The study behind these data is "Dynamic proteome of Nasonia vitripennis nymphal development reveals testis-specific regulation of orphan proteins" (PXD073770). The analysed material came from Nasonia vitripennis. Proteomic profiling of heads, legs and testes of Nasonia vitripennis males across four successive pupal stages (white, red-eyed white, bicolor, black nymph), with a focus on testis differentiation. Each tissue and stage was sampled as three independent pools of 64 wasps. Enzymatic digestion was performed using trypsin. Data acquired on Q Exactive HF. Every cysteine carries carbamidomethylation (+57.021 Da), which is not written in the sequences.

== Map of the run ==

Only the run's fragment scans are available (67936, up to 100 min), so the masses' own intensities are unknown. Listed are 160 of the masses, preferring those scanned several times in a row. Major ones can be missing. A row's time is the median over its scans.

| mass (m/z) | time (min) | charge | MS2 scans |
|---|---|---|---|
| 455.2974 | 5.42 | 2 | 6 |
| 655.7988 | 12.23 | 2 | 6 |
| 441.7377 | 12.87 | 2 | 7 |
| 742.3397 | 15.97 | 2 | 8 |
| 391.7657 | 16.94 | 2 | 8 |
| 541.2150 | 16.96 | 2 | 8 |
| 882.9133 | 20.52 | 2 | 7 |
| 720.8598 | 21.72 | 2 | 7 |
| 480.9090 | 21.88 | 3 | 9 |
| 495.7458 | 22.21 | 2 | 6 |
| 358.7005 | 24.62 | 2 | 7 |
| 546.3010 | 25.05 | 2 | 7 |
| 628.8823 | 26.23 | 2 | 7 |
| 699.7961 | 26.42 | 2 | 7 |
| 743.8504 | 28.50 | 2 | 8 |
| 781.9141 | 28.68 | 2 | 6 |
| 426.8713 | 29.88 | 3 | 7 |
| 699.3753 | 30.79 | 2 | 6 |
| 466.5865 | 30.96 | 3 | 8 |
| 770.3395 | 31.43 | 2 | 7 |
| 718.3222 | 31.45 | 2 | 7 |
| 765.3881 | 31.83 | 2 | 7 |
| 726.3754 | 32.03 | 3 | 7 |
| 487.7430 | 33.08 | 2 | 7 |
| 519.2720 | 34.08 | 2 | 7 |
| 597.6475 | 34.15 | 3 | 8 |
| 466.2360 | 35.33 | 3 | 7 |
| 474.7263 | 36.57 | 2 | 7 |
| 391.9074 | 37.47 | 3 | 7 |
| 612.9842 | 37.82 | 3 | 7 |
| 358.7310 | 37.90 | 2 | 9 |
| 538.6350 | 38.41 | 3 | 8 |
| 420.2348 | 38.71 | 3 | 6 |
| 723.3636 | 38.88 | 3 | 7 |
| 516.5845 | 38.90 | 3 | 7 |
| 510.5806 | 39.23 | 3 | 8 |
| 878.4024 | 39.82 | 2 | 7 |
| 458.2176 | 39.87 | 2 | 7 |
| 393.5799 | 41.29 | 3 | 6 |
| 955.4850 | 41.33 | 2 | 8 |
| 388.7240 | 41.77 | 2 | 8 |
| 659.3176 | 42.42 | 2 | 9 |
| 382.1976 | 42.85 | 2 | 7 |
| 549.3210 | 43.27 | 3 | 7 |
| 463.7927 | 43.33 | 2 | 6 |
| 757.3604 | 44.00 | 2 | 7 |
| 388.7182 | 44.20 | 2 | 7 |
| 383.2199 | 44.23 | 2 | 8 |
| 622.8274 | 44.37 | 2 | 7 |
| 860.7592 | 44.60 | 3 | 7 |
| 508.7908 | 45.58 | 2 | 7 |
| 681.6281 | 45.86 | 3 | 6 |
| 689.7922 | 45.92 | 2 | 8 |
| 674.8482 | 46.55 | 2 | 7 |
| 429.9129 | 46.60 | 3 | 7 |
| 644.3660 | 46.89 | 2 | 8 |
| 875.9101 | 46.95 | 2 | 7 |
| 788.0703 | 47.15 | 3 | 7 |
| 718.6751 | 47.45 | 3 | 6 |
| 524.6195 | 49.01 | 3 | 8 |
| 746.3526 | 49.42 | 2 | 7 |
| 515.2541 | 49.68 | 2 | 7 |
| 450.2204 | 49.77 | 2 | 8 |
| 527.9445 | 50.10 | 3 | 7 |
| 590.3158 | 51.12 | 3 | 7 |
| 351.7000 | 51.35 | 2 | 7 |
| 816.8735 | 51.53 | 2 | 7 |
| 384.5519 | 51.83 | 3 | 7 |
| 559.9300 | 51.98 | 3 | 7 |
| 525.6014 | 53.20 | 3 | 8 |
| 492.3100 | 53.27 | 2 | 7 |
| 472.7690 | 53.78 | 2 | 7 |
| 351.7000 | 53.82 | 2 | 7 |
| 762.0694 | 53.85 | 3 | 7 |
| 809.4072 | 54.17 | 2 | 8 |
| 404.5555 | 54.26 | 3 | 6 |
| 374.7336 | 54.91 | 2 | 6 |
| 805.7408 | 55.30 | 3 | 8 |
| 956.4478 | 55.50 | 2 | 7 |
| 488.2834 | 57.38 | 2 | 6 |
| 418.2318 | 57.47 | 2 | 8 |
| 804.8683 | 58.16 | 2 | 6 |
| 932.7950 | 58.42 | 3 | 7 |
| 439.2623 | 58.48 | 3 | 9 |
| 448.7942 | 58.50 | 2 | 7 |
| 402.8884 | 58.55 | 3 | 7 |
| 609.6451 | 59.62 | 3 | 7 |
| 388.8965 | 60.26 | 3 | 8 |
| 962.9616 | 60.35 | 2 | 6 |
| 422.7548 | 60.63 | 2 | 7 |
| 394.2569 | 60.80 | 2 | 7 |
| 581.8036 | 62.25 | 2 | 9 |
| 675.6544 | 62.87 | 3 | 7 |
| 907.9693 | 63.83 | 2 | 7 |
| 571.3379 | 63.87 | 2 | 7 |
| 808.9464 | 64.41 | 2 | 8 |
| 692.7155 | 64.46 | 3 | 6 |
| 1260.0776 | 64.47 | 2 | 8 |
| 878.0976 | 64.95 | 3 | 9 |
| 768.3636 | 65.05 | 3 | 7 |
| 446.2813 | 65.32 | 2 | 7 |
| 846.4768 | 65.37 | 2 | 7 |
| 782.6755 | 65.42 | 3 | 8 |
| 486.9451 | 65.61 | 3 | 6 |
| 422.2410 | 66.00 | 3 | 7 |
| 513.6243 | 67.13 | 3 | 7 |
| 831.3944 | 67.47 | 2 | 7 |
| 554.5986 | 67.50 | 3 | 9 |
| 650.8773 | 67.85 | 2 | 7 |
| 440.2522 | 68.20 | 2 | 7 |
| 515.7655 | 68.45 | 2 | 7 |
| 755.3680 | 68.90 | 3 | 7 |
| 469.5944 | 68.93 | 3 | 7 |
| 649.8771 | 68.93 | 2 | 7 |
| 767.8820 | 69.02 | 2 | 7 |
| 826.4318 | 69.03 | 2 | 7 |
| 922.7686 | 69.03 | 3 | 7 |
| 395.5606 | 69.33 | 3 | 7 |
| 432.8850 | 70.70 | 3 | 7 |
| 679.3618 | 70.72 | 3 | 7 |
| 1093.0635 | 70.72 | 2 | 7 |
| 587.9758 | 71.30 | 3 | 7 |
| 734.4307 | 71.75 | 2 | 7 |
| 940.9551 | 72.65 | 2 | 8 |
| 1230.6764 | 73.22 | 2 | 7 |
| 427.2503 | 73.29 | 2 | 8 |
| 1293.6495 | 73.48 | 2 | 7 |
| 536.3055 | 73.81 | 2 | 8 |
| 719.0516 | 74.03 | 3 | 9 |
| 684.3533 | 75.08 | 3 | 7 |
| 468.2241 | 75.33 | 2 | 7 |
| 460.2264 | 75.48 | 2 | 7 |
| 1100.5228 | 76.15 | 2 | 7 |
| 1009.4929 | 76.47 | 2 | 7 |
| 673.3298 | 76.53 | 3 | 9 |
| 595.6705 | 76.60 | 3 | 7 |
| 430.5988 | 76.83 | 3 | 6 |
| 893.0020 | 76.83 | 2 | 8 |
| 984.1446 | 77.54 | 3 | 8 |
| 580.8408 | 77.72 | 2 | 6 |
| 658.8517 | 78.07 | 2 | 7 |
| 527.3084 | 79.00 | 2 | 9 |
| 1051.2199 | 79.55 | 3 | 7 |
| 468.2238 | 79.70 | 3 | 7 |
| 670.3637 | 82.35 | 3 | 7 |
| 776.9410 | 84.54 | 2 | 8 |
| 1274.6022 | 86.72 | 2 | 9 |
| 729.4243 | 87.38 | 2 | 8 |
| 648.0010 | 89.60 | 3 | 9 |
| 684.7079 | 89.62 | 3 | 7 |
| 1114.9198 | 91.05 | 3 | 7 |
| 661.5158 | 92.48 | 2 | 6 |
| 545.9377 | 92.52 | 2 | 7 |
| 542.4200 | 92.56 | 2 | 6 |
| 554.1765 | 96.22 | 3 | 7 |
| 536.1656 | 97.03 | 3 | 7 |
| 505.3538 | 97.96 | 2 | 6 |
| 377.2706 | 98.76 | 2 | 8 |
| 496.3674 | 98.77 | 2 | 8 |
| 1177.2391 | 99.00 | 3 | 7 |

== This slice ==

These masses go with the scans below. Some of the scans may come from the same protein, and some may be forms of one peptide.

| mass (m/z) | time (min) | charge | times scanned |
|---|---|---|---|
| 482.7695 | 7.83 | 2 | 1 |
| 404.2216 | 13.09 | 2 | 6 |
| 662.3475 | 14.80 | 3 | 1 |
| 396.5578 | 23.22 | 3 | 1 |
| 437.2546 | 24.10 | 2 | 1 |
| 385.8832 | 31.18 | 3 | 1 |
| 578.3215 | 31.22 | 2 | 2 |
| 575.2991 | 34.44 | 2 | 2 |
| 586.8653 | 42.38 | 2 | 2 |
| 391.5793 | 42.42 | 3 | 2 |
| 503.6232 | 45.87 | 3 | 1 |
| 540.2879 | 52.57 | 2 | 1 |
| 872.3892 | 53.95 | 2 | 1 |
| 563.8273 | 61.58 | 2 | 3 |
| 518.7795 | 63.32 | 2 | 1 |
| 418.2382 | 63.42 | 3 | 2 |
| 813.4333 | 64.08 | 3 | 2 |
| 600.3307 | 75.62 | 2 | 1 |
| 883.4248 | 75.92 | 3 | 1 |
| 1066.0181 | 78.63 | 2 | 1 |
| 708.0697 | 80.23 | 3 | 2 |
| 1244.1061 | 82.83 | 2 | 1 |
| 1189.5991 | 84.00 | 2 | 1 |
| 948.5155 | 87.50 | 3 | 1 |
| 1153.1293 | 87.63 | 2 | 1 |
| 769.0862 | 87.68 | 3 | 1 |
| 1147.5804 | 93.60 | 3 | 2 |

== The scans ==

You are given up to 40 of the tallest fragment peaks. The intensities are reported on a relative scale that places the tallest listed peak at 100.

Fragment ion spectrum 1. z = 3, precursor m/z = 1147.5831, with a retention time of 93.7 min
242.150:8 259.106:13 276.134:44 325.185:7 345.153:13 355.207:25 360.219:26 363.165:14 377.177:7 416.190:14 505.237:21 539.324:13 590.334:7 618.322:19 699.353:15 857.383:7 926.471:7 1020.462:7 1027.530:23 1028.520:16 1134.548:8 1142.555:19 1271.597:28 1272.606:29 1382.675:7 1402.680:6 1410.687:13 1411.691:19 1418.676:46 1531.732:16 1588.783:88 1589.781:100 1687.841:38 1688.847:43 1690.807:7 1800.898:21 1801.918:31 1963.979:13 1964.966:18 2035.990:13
Proposed sequence: unassigned
Several fragments fit a peptide of similar m/z: FQSAAIGALQEASEAYLVGLFEDTNLCAIHAK [z=3] - b2 276.13, y3 355.21, b3 363.17, b5 505.24, b6 618.32, y9 1027.53, y10 1142.56, y11 1271.60, y12 1418.68, y14 1588.78, y15 1687.84

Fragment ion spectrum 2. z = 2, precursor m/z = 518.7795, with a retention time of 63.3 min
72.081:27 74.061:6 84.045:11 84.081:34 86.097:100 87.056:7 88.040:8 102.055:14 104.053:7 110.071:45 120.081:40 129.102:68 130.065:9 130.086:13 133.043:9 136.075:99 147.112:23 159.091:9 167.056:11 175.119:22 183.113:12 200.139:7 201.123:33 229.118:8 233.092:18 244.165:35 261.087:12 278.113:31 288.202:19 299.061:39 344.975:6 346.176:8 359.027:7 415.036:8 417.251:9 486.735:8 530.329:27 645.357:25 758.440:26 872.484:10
Proposed sequence: YNLDIELR via the M+1 peak (prob. 99%)
Fragment assignments:
mz,ion
175.12,y1
288.20,y2
530.33,y4
645.36,y5
758.44,y6
872.48,y7
278.11,b2
261.09,b2-NH3
201.12,internal-LD-CO
229.12,internal-LD
84.05,imm(E-H2O)
86.10,imm(L/I)
87.06,imm(N)
88.04,imm(D)
102.06,imm(E)
136.08,imm(Y)

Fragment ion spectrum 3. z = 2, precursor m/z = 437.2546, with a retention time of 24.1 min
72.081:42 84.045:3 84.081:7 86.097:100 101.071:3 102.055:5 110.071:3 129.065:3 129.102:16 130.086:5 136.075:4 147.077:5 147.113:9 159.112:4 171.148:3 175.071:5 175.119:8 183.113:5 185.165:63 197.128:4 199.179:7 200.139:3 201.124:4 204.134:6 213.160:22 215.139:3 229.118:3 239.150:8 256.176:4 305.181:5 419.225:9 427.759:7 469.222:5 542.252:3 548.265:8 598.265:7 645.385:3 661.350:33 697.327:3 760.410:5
Proposed sequence: IVLENTGK (prob. 99%)
Fragment assignments:
mz,ion
147.11,y1
204.13,y2
305.18,y3
419.23,y4
548.27,y5
661.35,y6
213.16,b2
129.10,y1-H2O
130.09,y1-NH3
185.17,a2
72.08,imm(V)
84.05,imm(E-H2O)
84.08,imm(K-NH3)
86.10,imm(L/I)
102.06,imm(E)

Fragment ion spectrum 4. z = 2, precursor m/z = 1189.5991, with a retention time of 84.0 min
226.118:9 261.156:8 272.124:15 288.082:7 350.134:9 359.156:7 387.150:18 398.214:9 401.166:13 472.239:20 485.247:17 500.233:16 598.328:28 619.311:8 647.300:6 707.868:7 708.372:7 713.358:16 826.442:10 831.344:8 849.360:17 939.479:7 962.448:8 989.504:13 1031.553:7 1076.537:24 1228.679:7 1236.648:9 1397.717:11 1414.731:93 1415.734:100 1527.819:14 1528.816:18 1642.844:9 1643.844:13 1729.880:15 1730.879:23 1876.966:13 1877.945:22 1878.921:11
Proposed sequence: none found

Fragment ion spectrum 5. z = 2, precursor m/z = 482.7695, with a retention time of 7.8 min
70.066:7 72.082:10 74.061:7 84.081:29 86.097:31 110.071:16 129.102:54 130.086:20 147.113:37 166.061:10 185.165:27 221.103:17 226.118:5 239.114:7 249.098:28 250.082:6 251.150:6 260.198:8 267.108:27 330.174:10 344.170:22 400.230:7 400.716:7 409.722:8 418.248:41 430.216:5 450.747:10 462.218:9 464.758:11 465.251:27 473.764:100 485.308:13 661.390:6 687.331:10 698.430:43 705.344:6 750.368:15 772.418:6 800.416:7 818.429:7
Proposed sequence: EHGRPQLK (prob. 99%)
Fragment assignments:
mz,ion
147.11,y1
260.20,y2
485.31,y4
698.43,y6
418.25,y7++
267.11,b2
705.34,b6
818.43,b7
409.72,b7++
129.10,y1-H2O
130.09,y1-NH3
249.10,b2-H2O
462.22,b4-H2O
687.33,b6-H2O
344.17,b6-H2O++
800.42,b7-H2O
400.72,b7-H2O++
239.11,a2
473.76,p-H2O++
226.12,internal-PQ
70.07,imm(P)
84.08,imm(K-NH3)
86.10,imm(L/I)
110.07,imm(H)

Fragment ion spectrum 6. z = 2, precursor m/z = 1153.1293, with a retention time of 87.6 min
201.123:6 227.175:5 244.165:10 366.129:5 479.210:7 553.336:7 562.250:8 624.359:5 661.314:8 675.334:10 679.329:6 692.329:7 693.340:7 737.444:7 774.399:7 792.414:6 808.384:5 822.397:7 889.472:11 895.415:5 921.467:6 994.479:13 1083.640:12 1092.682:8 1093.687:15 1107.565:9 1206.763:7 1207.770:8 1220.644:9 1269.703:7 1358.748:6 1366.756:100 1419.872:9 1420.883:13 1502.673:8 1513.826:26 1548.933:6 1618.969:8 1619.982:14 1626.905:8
Proposed sequence: VTLSDYLFPGEGPQESLVLLK (prob. 90%)
Fragment assignments:
mz,ion
1083.64,y10
1269.70,y12
1366.76,y13
1513.83,y14
1626.91,y15
201.12,b2
679.33,b6
792.41,b7
661.31,b6-H2O
774.40,b7-H2O
921.47,b8-H2O
227.18,internal-LL
366.13,internal-SDY
479.21,internal-LSDY

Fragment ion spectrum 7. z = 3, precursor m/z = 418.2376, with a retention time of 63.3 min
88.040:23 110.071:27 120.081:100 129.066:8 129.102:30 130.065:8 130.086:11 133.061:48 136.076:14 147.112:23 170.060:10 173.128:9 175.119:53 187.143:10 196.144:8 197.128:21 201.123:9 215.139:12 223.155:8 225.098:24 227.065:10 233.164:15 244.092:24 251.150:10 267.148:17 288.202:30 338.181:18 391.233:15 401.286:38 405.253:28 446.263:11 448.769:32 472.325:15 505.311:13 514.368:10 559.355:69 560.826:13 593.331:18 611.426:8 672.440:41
Proposed sequence: DQLSHISALLR (prob. 99%)
Fragment assignments:
mz,ion
175.12,y1
288.20,y2
401.29,y3
472.33,y4
559.36,y5
672.44,y6
405.25,y7++
448.77,y8++
505.31,y9++
244.09,b2
560.83,y10-NH3++
227.07,b2-NH3
88.04,a1
173.13,internal-LS-CO
201.12,internal-LS
223.16,internal-HI-CO
225.10,internal-SH
251.15,internal-HI
338.18,internal-LSH
110.07,imm(H)

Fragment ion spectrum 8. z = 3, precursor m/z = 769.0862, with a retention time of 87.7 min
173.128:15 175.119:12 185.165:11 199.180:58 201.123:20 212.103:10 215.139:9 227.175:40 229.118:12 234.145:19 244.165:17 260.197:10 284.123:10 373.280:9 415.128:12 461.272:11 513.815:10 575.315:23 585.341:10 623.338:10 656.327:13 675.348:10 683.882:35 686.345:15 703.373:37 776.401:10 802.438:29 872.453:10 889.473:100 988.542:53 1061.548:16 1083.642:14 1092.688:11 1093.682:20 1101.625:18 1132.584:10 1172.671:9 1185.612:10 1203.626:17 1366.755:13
The same neutral mass as scan 6, at another charge and at about the same time. The peaks in common include that scan's b2, y10 and y13.
Proposed sequence: VTLSDYLFPGEGPQESLVLLK (prob. 90%)
Fragment assignments:
mz,ion
260.20,y2
373.28,y3
513.82,y9++
1083.64,y10
1366.76,y13
683.88,y13++
201.12,b2
173.13,a2
Probable co-eluting peptide: LIFSSIDGLDAALVSVQNQVSK [z=3] - b2 227.18, y2 234.15, b4 461.27, y5 575.32, y6 703.37, y7 802.44, y8 889.47, y9 988.54, b10 1061.55, y10 1101.63, b11 1132.58, b12 1203.63

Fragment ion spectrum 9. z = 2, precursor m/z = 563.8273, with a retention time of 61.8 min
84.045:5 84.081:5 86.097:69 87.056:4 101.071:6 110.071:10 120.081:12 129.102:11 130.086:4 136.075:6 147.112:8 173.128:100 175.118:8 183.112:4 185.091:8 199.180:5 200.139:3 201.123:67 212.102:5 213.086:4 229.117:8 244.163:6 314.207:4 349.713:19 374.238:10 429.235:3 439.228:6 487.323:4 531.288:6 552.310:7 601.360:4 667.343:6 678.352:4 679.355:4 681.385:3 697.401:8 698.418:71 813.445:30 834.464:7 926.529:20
Proposed sequence: SLIDPNLNIK (prob. 99%)
Fragment assignments:
mz,ion
147.11,y1
374.24,y3
487.32,y4
601.36,y5
698.42,y6
349.71,y6++
813.45,y7
926.53,y8
201.12,b2
314.21,b3
429.24,b4
129.10,y1-H2O
130.09,y1-NH3
681.39,y6-NH3
183.11,b2-H2O
173.13,a2
185.09,internal-DP-CO
212.10,internal-PN
213.09,internal-DP
229.12,internal-ID
439.23,internal-PNLN
552.31,internal-PNLNI
84.08,imm(K-NH3)
86.10,imm(L/I)
87.06,imm(N)

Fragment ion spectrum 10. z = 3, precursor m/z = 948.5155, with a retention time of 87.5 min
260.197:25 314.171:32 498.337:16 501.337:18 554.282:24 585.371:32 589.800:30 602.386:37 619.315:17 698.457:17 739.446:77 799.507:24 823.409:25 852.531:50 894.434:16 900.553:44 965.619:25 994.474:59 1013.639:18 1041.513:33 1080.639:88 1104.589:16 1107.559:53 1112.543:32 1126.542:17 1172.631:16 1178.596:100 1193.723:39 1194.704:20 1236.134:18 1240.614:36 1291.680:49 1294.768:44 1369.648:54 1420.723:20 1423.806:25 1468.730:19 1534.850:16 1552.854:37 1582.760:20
Proposed sequence: AIEVSHWGNIAIEETIDLLHTGALLK (prob. 99%)
Fragment assignments:
mz,ion
260.20,y2
501.34,y5
602.39,y6
739.45,y7
852.53,y8
965.62,y9
1080.64,y10
1193.72,y11
1294.77,y12
1423.81,y13
1552.85,y14
1172.63,y21++
314.17,b3
823.41,b7
994.47,b9
1107.56,b10
554.28,b10++
1178.60,b11
589.80,b11++
1291.68,b12
1420.72,b13
1236.13,b23++
1534.85,y14-H2O
619.32,b6-H2O

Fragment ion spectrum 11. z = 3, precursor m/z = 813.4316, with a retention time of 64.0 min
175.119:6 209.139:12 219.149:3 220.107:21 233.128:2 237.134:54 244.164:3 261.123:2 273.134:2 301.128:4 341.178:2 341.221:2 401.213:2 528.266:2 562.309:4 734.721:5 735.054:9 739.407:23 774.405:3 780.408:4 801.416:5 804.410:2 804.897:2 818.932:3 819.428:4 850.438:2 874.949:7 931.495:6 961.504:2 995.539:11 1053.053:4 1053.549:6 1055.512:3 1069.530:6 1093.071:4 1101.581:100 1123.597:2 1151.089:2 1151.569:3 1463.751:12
Proposed sequence: VHPDKLFYSVELRDPLQPER (prob. 99%)
Fragment assignments:
mz,ion
175.12,y1
401.21,y3
739.41,y6
562.31,y9++
801.42,y13++
874.95,y14++
931.50,y15++
995.54,y16++
1053.05,y17++
1101.58,y18++
734.72,y18+++
780.41,y19+++
237.13,b2
850.44,b14++
1093.07,y18-NH3++
209.14,a2
735.05,y18+++ M+1
1053.55,y17++ M+1

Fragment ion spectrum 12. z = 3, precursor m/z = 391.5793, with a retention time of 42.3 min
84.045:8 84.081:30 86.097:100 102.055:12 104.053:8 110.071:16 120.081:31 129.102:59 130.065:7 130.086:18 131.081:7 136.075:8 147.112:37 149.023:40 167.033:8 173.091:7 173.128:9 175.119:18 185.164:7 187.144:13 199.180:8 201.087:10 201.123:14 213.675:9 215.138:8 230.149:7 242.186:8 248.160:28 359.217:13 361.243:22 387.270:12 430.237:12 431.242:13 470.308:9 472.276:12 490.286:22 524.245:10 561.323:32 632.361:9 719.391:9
Proposed sequence: IKLVSAAELTK (prob. 99%)
Fragment assignments:
mz,ion
147.11,y1
248.16,y2
361.24,y3
490.29,y4
561.32,y5
632.36,y6
719.39,y7
242.19,b2
129.10,y1-H2O
130.09,y1-NH3
230.15,y2-H2O
472.28,y4-H2O
173.09,internal-AE-CO
187.14,internal-LT-CO
201.09,internal-AE
215.14,internal-LT
84.05,imm(E-H2O)
84.08,imm(K-NH3)
86.10,imm(L/I)
102.06,imm(E)

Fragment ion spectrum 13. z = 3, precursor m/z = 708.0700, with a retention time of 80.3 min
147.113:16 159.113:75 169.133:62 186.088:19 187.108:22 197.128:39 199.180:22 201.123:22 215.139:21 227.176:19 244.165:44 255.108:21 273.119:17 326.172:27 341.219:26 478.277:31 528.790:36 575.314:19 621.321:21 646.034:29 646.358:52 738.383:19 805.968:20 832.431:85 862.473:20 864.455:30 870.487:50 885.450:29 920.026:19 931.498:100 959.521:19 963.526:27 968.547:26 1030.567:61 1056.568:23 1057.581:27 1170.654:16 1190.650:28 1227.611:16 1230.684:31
Proposed sequence: SVPVEVEVLLTHELVPHPK (prob. 99%)
Fragment assignments:
mz,ion
147.11,y1
244.17,y2
478.28,y4
1057.58,y9
1170.65,y10
805.97,y14++
870.49,y15++
920.03,y16++
968.55,y17++
646.03,y17+++
187.11,b2
159.11,a2
326.17,internal-PVE

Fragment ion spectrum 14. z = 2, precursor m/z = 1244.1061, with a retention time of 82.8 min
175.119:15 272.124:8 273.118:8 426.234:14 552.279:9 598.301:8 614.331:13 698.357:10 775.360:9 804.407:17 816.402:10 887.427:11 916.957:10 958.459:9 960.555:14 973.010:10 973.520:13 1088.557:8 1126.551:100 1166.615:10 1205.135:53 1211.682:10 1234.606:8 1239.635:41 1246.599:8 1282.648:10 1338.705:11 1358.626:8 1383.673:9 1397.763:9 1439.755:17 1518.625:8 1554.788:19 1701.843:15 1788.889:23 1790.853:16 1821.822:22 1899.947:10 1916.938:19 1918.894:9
Proposed sequence: SGQPSIQSFDTVLPAAASDIYYR via the M+1 peak (prob. 98%)
Fragment assignments:
mz,ion
175.12,y1
614.33,y4
816.40,y6
887.43,y7
958.46,y8
1126.55,y10
1239.64,y11
1338.71,y12
1439.76,y13
1554.79,y14
1701.84,y15
1788.89,y16
1916.94,y17
273.12,b3
698.36,b7
552.28,b6-H2O
1234.61,p-H2O++
426.23,internal-QPSI

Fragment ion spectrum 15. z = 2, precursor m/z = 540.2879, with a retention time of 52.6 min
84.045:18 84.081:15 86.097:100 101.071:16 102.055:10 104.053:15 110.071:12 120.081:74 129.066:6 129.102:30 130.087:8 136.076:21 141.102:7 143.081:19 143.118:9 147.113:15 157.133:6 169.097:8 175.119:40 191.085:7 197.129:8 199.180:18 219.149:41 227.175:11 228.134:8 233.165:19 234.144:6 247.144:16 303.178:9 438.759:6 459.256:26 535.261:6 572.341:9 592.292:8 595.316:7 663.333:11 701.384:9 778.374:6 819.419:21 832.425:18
Proposed sequence: VFMELPQSK via the M+1 peak (prob. 99%)
Fragment assignments:
mz,ion
147.11,y1
234.14,y2
459.26,y4
572.34,y5
701.38,y6
832.43,y7
247.14,b2
129.10,y1-H2O
130.09,y1-NH3
219.15,a2
84.05,imm(E-H2O)
84.08,imm(K-NH3)
86.10,imm(L/I)
101.07,imm(Q)
102.06,imm(E)
104.05,imm(M)
120.08,imm(F)

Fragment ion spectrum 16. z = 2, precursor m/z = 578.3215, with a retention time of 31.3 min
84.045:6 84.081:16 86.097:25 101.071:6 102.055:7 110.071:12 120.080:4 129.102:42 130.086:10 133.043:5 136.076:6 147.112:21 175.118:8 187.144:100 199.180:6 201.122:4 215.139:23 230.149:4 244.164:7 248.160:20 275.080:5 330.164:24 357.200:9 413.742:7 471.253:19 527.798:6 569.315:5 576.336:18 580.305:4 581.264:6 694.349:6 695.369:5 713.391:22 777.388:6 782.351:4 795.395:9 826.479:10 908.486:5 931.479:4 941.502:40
Proposed sequence: TIDLHSQITK (prob. 99%)
Fragment assignments:
mz,ion
147.11,y1
248.16,y2
576.34,y5
713.39,y6
357.20,y6++
826.48,y7
413.74,y7++
941.50,y8
471.25,y8++
527.80,y9++
215.14,b2
330.16,b3
580.31,b5
795.40,b7
908.49,b8
129.10,y1-H2O
130.09,y1-NH3
230.15,y2-H2O
777.39,b7-H2O
187.14,a2
569.32,p-H2O++
84.05,imm(Q-NH3)
84.08,imm(K-NH3)
86.10,imm(L/I)
101.07,imm(Q)
110.07,imm(H)

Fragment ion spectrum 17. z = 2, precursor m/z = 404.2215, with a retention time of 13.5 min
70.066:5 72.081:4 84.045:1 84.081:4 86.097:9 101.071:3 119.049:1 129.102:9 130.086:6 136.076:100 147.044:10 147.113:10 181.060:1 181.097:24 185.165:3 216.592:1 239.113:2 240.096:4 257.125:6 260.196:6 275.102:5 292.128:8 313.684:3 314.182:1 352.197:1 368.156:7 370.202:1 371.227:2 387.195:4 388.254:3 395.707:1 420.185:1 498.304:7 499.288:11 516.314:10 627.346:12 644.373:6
Proposed sequence: YGANIAAK (prob. 80%)
Fragment assignments:
mz,ion
147.11,y1
516.31,y5
644.37,y7
292.13,b3
129.10,y1-H2O
130.09,y1-NH3
499.29,y5-NH3
627.35,y7-NH3
314.18,y7-NH3++
395.71,p-NH3++
84.08,imm(K-NH3)
86.10,imm(L/I)
136.08,imm(Y)

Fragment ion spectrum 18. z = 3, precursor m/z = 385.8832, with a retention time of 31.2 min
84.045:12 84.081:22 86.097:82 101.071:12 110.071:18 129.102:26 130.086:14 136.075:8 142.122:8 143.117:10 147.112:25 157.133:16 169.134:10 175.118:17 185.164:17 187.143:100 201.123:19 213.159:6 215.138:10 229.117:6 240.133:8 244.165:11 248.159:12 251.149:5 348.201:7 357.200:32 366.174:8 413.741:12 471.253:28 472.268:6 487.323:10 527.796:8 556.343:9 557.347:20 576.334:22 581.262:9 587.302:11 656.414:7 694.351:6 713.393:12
The same neutral mass as scan 16, in a different charge state and at about the same time. Shared peaks include scan 16's y1, y2, y5, y6, y6++, y7++, y8++ and y9++.
Proposed sequence: TIDLHSQITK (prob. 99%)
Fragment assignments:
mz,ion
147.11,y1
248.16,y2
576.33,y5
713.39,y6
357.20,y6++
413.74,y7++
471.25,y8++
527.80,y9++
215.14,b2
129.10,y1-H2O
130.09,y1-NH3
187.14,a2
201.12,internal-ID-CO
229.12,internal-ID
251.15,internal-LH
366.17,internal-DLH
84.05,imm(Q-NH3)
84.08,imm(K-NH3)
86.10,imm(L/I)
101.07,imm(Q)
110.07,imm(H)

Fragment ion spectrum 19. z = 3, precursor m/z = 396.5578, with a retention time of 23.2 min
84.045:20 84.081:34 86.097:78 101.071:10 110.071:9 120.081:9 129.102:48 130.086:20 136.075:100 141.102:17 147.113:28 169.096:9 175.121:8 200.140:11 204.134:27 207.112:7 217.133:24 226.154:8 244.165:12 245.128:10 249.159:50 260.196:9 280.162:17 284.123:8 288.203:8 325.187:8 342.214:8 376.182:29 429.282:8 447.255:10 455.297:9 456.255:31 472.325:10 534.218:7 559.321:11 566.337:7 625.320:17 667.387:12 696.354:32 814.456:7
Proposed sequence: YLPFTHGKPK (prob. 99%)
Fragment assignments:
mz,ion
147.11,y1
244.17,y2
429.28,y4
566.34,y5
667.39,y6
814.46,y7
456.26,y8++
129.10,y1-H2O
130.09,y1-NH3
226.15,y2-H2O
447.26,y8-H2O++
249.16,a2
217.13,internal-PF-CO
245.13,internal-PF
84.08,imm(K-NH3)
86.10,imm(L/I)
110.07,imm(H)
120.08,imm(F)
136.08,imm(Y)
Probable co-eluting peptide: PADSYLK [z=2] - b2 169.10, y2 260.20, b3 284.12, b5 534.22, y5 625.32, y6 696.35

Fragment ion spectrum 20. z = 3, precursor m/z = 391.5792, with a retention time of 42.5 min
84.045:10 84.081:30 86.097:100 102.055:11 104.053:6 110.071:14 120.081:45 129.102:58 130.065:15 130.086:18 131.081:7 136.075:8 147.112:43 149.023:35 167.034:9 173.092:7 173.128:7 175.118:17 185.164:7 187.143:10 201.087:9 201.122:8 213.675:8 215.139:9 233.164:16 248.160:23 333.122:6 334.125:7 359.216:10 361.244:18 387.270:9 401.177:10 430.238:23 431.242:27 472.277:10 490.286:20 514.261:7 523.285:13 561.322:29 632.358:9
Same precursor as scan 12 and at about the same time. The peaks in common include that scan's y1, y2, y3, y4, y5 and y6.
Proposed sequence: IKLVSAAELTK (prob. 99%)
Fragment assignments:
mz,ion
147.11,y1
248.16,y2
361.24,y3
490.29,y4
561.32,y5
632.36,y6
129.10,y1-H2O
130.09,y1-NH3
472.28,y4-H2O
84.05,imm(E-H2O)
84.08,imm(K-NH3)
86.10,imm(L/I)
102.06,imm(E)

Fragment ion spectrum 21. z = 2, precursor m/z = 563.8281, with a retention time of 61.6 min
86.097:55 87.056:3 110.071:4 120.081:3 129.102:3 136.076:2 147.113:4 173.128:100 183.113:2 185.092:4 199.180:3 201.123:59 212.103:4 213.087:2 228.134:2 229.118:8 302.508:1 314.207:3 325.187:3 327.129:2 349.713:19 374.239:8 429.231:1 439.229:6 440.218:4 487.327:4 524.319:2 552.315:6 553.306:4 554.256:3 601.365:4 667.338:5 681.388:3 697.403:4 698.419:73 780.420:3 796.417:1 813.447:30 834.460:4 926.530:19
Same precursor as scan 9 and at about the same time. The peaks in common include that scan's y1, y3, y4, y5, y6, y6++, y7 and y8.
Proposed sequence: SLIDPNLNIK (prob. 99%)
Fragment assignments:
mz,ion
147.11,y1
374.24,y3
487.33,y4
601.37,y5
698.42,y6
349.71,y6++
813.45,y7
926.53,y8
201.12,b2
314.21,b3
429.23,b4
129.10,y1-H2O
681.39,y6-NH3
796.42,y7-NH3
183.11,b2-H2O
173.13,a2
185.09,internal-DP-CO
212.10,internal-PN
213.09,internal-DP
228.13,internal-NL
229.12,internal-ID
325.19,internal-PNL
327.13,internal-DPN
439.23,internal-PNLN
552.32,internal-PNLNI
86.10,imm(L/I)
87.06,imm(N)

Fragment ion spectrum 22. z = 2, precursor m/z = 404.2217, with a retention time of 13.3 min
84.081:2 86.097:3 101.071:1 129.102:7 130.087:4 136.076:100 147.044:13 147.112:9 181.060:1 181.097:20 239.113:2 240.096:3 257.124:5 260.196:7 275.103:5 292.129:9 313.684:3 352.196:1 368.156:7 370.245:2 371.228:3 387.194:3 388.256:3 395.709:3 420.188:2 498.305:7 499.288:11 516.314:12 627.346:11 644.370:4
Proposed sequence: YGANIAAK (prob. 90%)
Fragment assignments:
mz,ion
147.11,y1
516.31,y5
644.37,y7
292.13,b3
129.10,y1-H2O
130.09,y1-NH3
499.29,y5-NH3
627.35,y7-NH3
395.71,p-NH3++
84.08,imm(K-NH3)
86.10,imm(L/I)
136.08,imm(Y)

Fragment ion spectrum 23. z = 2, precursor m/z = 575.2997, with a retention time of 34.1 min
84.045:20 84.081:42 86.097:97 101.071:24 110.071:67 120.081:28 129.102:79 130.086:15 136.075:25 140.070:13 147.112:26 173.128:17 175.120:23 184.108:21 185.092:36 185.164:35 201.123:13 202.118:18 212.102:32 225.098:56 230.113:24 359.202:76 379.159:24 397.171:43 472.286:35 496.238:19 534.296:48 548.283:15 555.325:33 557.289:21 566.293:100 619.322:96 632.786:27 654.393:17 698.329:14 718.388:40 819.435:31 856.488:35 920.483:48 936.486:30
Proposed sequence: QTTTVM[Oxidation]LPSR (prob. 99%)
Fragment assignments:
mz,ion
175.12,y1
359.20,y3
472.29,y4
619.32,y5
718.39,y6
819.44,y7
920.48,y8
230.11,b2
555.33,y5-CH4SO
654.39,y6-CH4SO
856.49,y8-CH4SO
212.10,b2-H2O
101.07,a1
202.12,a2
566.29,p-H2O++
173.13,internal-TV-CO
185.09,internal-PS
201.12,internal-TV
84.05,imm(Q-NH3)
86.10,imm(L/I)

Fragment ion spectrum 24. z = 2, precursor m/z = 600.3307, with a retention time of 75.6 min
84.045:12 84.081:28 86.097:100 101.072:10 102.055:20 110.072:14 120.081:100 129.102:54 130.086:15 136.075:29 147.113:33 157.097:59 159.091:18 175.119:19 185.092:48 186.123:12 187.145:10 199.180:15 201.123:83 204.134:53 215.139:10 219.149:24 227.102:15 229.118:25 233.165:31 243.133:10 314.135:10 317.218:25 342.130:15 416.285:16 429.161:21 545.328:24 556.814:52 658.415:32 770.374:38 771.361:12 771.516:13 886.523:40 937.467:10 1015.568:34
Proposed sequence: SPEDLIEVIGK (prob. 99%)
Fragment assignments:
mz,ion
147.11,y1
204.13,y2
317.22,y3
416.29,y4
545.33,y5
658.42,y6
886.52,y8
1015.57,y9
556.81,y10++
185.09,b2
314.14,b3
429.16,b4
129.10,y1-H2O
130.09,y1-NH3
186.12,y2-H2O
157.10,a2
201.12,internal-DL-CO
215.14,internal-IE-CO
227.10,internal-PE
229.12,internal-DL
243.13,internal-IE
342.13,internal-PED
84.05,imm(E-H2O)
84.08,imm(K-NH3)
86.10,imm(L/I)
102.06,imm(E)

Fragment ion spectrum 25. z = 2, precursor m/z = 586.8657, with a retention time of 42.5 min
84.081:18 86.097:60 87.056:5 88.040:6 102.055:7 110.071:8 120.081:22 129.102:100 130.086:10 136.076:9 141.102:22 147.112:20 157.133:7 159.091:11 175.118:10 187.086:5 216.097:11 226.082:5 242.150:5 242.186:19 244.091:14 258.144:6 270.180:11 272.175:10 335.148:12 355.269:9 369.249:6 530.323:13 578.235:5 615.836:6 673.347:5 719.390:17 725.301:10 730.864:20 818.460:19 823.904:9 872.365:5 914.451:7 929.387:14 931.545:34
Same neutral mass as scan 12, in a different charge state and at about the same time. Recurring here: that scan's b2, y1 and y7.
Proposed sequence: IKLVSAAELTK (prob. 99%)
Fragment assignments:
mz,ion
147.11,y1
719.39,y7
818.46,y8
931.55,y9
530.32,y10++
242.19,b2
355.27,b3
129.10,y1-H2O
130.09,y1-NH3
258.14,internal-VSA
84.08,imm(K-NH3)
86.10,imm(L/I)
102.06,imm(E)
Probable co-eluting peptide: NEGFFQDCR [z=2] - y1 175.12, b2 244.09, y2 335.15, y4 578.24, y5 725.30, y6 872.37, y7 929.39

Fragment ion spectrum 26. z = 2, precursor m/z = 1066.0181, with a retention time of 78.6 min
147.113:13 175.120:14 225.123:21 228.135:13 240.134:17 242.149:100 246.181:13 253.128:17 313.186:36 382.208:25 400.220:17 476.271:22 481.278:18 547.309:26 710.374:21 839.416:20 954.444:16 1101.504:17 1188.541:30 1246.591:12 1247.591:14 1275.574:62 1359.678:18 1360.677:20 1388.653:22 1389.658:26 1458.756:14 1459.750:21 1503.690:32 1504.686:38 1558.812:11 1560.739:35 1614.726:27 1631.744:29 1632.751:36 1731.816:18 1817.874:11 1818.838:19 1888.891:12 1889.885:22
Proposed sequence: not identified

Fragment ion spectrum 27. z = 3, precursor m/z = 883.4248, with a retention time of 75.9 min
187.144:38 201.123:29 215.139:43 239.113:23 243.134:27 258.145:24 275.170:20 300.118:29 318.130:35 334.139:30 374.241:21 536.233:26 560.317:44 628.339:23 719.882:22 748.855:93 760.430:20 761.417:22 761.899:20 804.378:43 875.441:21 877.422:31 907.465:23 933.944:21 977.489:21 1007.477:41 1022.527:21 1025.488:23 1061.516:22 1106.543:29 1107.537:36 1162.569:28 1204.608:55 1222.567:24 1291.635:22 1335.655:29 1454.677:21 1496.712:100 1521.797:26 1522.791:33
Proposed sequence: TTDFAVFLEQPGCSQGNHVWVQK (prob. 90%)
Fragment assignments:
mz,ion
275.17,y2
374.24,y3
560.32,y4
1496.71,y13
748.86,y13++
933.94,y16++
1007.48,y17++
318.13,b3
536.23,b5
258.15,y2-NH3
804.38,y14-NH3++
300.12,b3-H2O
215.14,internal-LE-CO
243.13,internal-LE
334.14,internal-DFA

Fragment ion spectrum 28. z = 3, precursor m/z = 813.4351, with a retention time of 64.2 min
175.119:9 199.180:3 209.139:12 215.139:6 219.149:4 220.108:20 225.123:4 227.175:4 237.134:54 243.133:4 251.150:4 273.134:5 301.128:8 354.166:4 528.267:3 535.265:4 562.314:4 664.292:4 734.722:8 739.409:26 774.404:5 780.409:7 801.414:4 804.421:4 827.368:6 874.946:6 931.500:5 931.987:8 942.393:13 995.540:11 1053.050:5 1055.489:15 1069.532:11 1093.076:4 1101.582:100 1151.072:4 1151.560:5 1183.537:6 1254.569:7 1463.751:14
The same precursor as scan 11 and at about the same time. The peaks in common include that scan's y13++, y14++, y15++, y16++, y17++, y18++, y18+++ and y19+++.
Proposed sequence: VHPDKLFYSVELRDPLQPER (prob. 90%)
Fragment assignments:
mz,ion
175.12,y1
739.41,y6
562.31,y9++
801.41,y13++
874.95,y14++
931.50,y15++
995.54,y16++
1053.05,y17++
1101.58,y18++
734.72,y18+++
780.41,y19+++
237.13,b2
1093.08,y18-NH3++
209.14,a2
215.14,internal-EL-CO
225.12,internal-EL-H2O
243.13,internal-EL

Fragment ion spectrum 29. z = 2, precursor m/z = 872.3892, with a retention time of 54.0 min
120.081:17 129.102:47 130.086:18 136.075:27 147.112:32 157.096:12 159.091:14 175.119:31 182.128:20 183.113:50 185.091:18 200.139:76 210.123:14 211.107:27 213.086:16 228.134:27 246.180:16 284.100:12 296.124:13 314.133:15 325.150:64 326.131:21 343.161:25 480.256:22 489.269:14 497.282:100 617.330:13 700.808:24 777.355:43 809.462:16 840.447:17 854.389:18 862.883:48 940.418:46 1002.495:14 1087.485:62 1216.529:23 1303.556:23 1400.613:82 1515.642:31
Proposed sequence: QVDPSEFYCQNEVK via the M+1 peak (prob. 99%)
Fragment assignments:
mz,ion
147.11,y1
246.18,y2
489.27,y4
617.33,y5
777.36,y6
940.42,y7
1087.49,y8
1216.53,y9
1303.56,y10
1400.61,y11
700.81,y11++
1515.64,y12
228.13,b2
343.16,b3
129.10,y1-H2O
130.09,y1-NH3
210.12,b2-H2O
211.11,b2-NH3
325.15,b3-H2O
326.13,b3-NH3
200.14,a2
862.88,p-H2O++
157.10,internal-PS-CO
185.09,internal-PS
213.09,internal-DP
296.12,internal-PSE-H2O
314.13,internal-PSE
120.08,imm(F)
136.08,imm(Y)

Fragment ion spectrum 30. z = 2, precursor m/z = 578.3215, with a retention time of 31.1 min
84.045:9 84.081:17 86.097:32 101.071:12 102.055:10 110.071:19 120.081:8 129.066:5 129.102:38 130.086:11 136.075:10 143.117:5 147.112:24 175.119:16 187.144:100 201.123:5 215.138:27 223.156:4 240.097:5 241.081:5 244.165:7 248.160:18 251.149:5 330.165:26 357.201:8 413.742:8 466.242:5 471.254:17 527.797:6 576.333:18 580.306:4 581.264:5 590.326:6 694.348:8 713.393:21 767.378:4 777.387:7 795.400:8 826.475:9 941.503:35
The same precursor as scan 16 and at about the same time. The peaks in common include that scan's y5, y6, y6++, y7, y7++, y8, y8++ and y9++.
Proposed sequence: TIDLHSQITK (prob. 99%)
Fragment assignments:
mz,ion
147.11,y1
248.16,y2
576.33,y5
713.39,y6
357.20,y6++
826.48,y7
413.74,y7++
941.50,y8
471.25,y8++
527.80,y9++
215.14,b2
330.17,b3
580.31,b5
795.40,b7
129.10,y1-H2O
130.09,y1-NH3
777.39,b7-H2O
187.14,a2
223.16,internal-LH-CO
251.15,internal-LH
466.24,internal-LHSQ
84.05,imm(Q-NH3)
84.08,imm(K-NH3)
86.10,imm(L/I)
101.07,imm(Q)
110.07,imm(H)

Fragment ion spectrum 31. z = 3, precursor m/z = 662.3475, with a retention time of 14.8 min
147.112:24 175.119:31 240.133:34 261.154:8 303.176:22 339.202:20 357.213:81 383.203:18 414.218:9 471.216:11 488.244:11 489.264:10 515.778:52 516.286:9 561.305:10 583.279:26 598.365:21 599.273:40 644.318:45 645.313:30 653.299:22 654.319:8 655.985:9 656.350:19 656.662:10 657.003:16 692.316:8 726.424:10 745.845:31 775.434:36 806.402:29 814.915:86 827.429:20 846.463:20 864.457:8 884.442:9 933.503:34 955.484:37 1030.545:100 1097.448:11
Proposed sequence: no peptide assigned

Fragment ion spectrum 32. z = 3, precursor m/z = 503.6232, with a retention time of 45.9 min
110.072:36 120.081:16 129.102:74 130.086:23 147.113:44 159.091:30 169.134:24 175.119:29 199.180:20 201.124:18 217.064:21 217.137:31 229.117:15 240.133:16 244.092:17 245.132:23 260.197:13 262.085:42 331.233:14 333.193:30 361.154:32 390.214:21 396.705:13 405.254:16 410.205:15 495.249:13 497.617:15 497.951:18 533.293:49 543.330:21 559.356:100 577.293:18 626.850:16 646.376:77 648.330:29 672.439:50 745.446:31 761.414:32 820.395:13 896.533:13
Against scan 7, this peptide measures about 256.16 Da heavier. Recurring here: scan 7's y1, y5, y6 and y7++.
Proposed sequence: QKDQLSHISALLR (prob. 99%)
Fragment assignments:
mz,ion
175.12,y1
559.36,y5
672.44,y6
405.25,y7++
896.53,y8
626.85,y11++
240.13,b2-NH3
120.08,b2-H2O++
820.40,b7-NH3
410.21,b7-H2O++
497.62,p-H2O+++
497.95,p-NH3+++
110.07,imm(H)

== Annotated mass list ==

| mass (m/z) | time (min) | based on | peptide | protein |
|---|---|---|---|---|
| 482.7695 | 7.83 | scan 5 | EHGRPQLK | Dolichyl-diphosphooligosaccharide--protein glycosyltransferase subunit 1 (A0A7M7J4Z7) |
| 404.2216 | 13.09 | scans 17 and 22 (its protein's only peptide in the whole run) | YGANIAAK | Uncharacterized protein (A0A7M7LQU2) (rests on one peptide) |
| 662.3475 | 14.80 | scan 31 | not assigned | - |
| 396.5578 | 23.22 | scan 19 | YLPFTHGKPK | Protein RER1 (A0A7M7QUG2) |
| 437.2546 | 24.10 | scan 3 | IVLENTGK | Dolichyl-diphosphooligosaccharide--protein glycosyltransferase subunit 1 (A0A7M7J4Z7) |
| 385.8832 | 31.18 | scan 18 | TIDLHSQITK | Dolichyl-diphosphooligosaccharide--protein glycosyltransferase subunit 1 (A0A7M7J4Z7) |
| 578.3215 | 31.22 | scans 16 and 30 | TIDLHSQITK | Dolichyl-diphosphooligosaccharide--protein glycosyltransferase subunit 1 (A0A7M7J4Z7) |
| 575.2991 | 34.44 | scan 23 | QTTTVM[Oxidation]LPSR | Dolichyl-diphosphooligosaccharide--protein glycosyltransferase subunit 1 (A0A7M7J4Z7) |
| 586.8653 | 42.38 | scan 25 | IKLVSAAELTK | Dolichyl-diphosphooligosaccharide--protein glycosyltransferase subunit 1 (A0A7M7J4Z7) |
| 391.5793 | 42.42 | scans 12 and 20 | IKLVSAAELTK | Dolichyl-diphosphooligosaccharide--protein glycosyltransferase subunit 1 (A0A7M7J4Z7) |
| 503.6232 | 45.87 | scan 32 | QKDQLSHISALLR | Dolichyl-diphosphooligosaccharide--protein glycosyltransferase subunit 1 (A0A7M7J4Z7) |
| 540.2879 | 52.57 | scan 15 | VFMELPQSK via the M+1 peak | Protein odr-4 homolog (A0A7M7LJK0) |
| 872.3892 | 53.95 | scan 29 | QVDPSEFYCQNEVK via the M+1 peak | Protein odr-4 homolog (A0A7M7LJK0) |
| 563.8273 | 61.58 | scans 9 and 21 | SLIDPNLNIK | Dolichyl-diphosphooligosaccharide--protein glycosyltransferase subunit 1 (A0A7M7J4Z7) |
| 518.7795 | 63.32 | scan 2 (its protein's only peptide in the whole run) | YNLDIELR via the M+1 peak | Cysteine and histidine-rich domain-containing protein (A0A7M6UVB2) (rests on one peptide) |
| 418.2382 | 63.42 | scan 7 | DQLSHISALLR | Dolichyl-diphosphooligosaccharide--protein glycosyltransferase subunit 1 (A0A7M7J4Z7) |
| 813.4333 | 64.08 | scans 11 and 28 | VHPDKLFYSVELRDPLQPER | Dolichyl-diphosphooligosaccharide--protein glycosyltransferase subunit 1 (A0A7M7J4Z7) |
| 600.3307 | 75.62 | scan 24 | SPEDLIEVIGK | Protein odr-4 homolog (A0A7M7LJK0) |
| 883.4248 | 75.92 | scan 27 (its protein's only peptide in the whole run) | TTDFAVFLEQPGCSQGNHVWVQK | Cysteine and histidine-rich domain-containing protein (A0A7M6UVB2) (rests on one peptide) |
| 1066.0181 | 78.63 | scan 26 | not assigned | - |
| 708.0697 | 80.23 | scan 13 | SVPVEVEVLLTHELVPHPK | Dolichyl-diphosphooligosaccharide--protein glycosyltransferase subunit 1 (A0A7M7J4Z7) |
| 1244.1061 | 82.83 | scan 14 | SGQPSIQSFDTVLPAAASDIYYR via the M+1 peak | Dolichyl-diphosphooligosaccharide--protein glycosyltransferase subunit 1 (A0A7M7J4Z7) |
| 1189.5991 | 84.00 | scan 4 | not assigned | - |
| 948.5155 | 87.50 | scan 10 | AIEVSHWGNIAIEETIDLLHTGALLK | Dolichyl-diphosphooligosaccharide--protein glycosyltransferase subunit 1 (A0A7M7J4Z7) |
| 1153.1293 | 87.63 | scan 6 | VTLSDYLFPGEGPQESLVLLK | Protein odr-4 homolog (A0A7M7LJK0) |
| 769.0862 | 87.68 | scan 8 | VTLSDYLFPGEGPQESLVLLK | Protein odr-4 homolog (A0A7M7LJK0) |
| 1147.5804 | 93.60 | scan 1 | not assigned | - |

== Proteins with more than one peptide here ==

- Scans 2 and 27: 2 peptides of Cysteine and histidine-rich domain-containing protein (A0A7M6UVB2). These scans cover residues 192-214 and 270-277 of its 340 residues.
- Scans 3, 5, 7, 9, 10, 11, 12, 13, 14, 16, 18, 20, 21, 23, 25, 28, 30 and 32: 12 peptides of Dolichyl-diphosphooligosaccharide--protein glycosyltransferase subunit 1 (100116460, A0A7M7J4Z7). These scans cover residues 20-29, 34-43, 48-55, 69-139, 166-175, 228-253 and 267-289 of its 604 residues.
- Scans 6, 8, 15, 24 and 29: 4 peptides of Protein odr-4 homolog (100121663, A0A7M7LJK0). These scans cover residues 240-250, 359-388 and 407-420 of its 464 residues.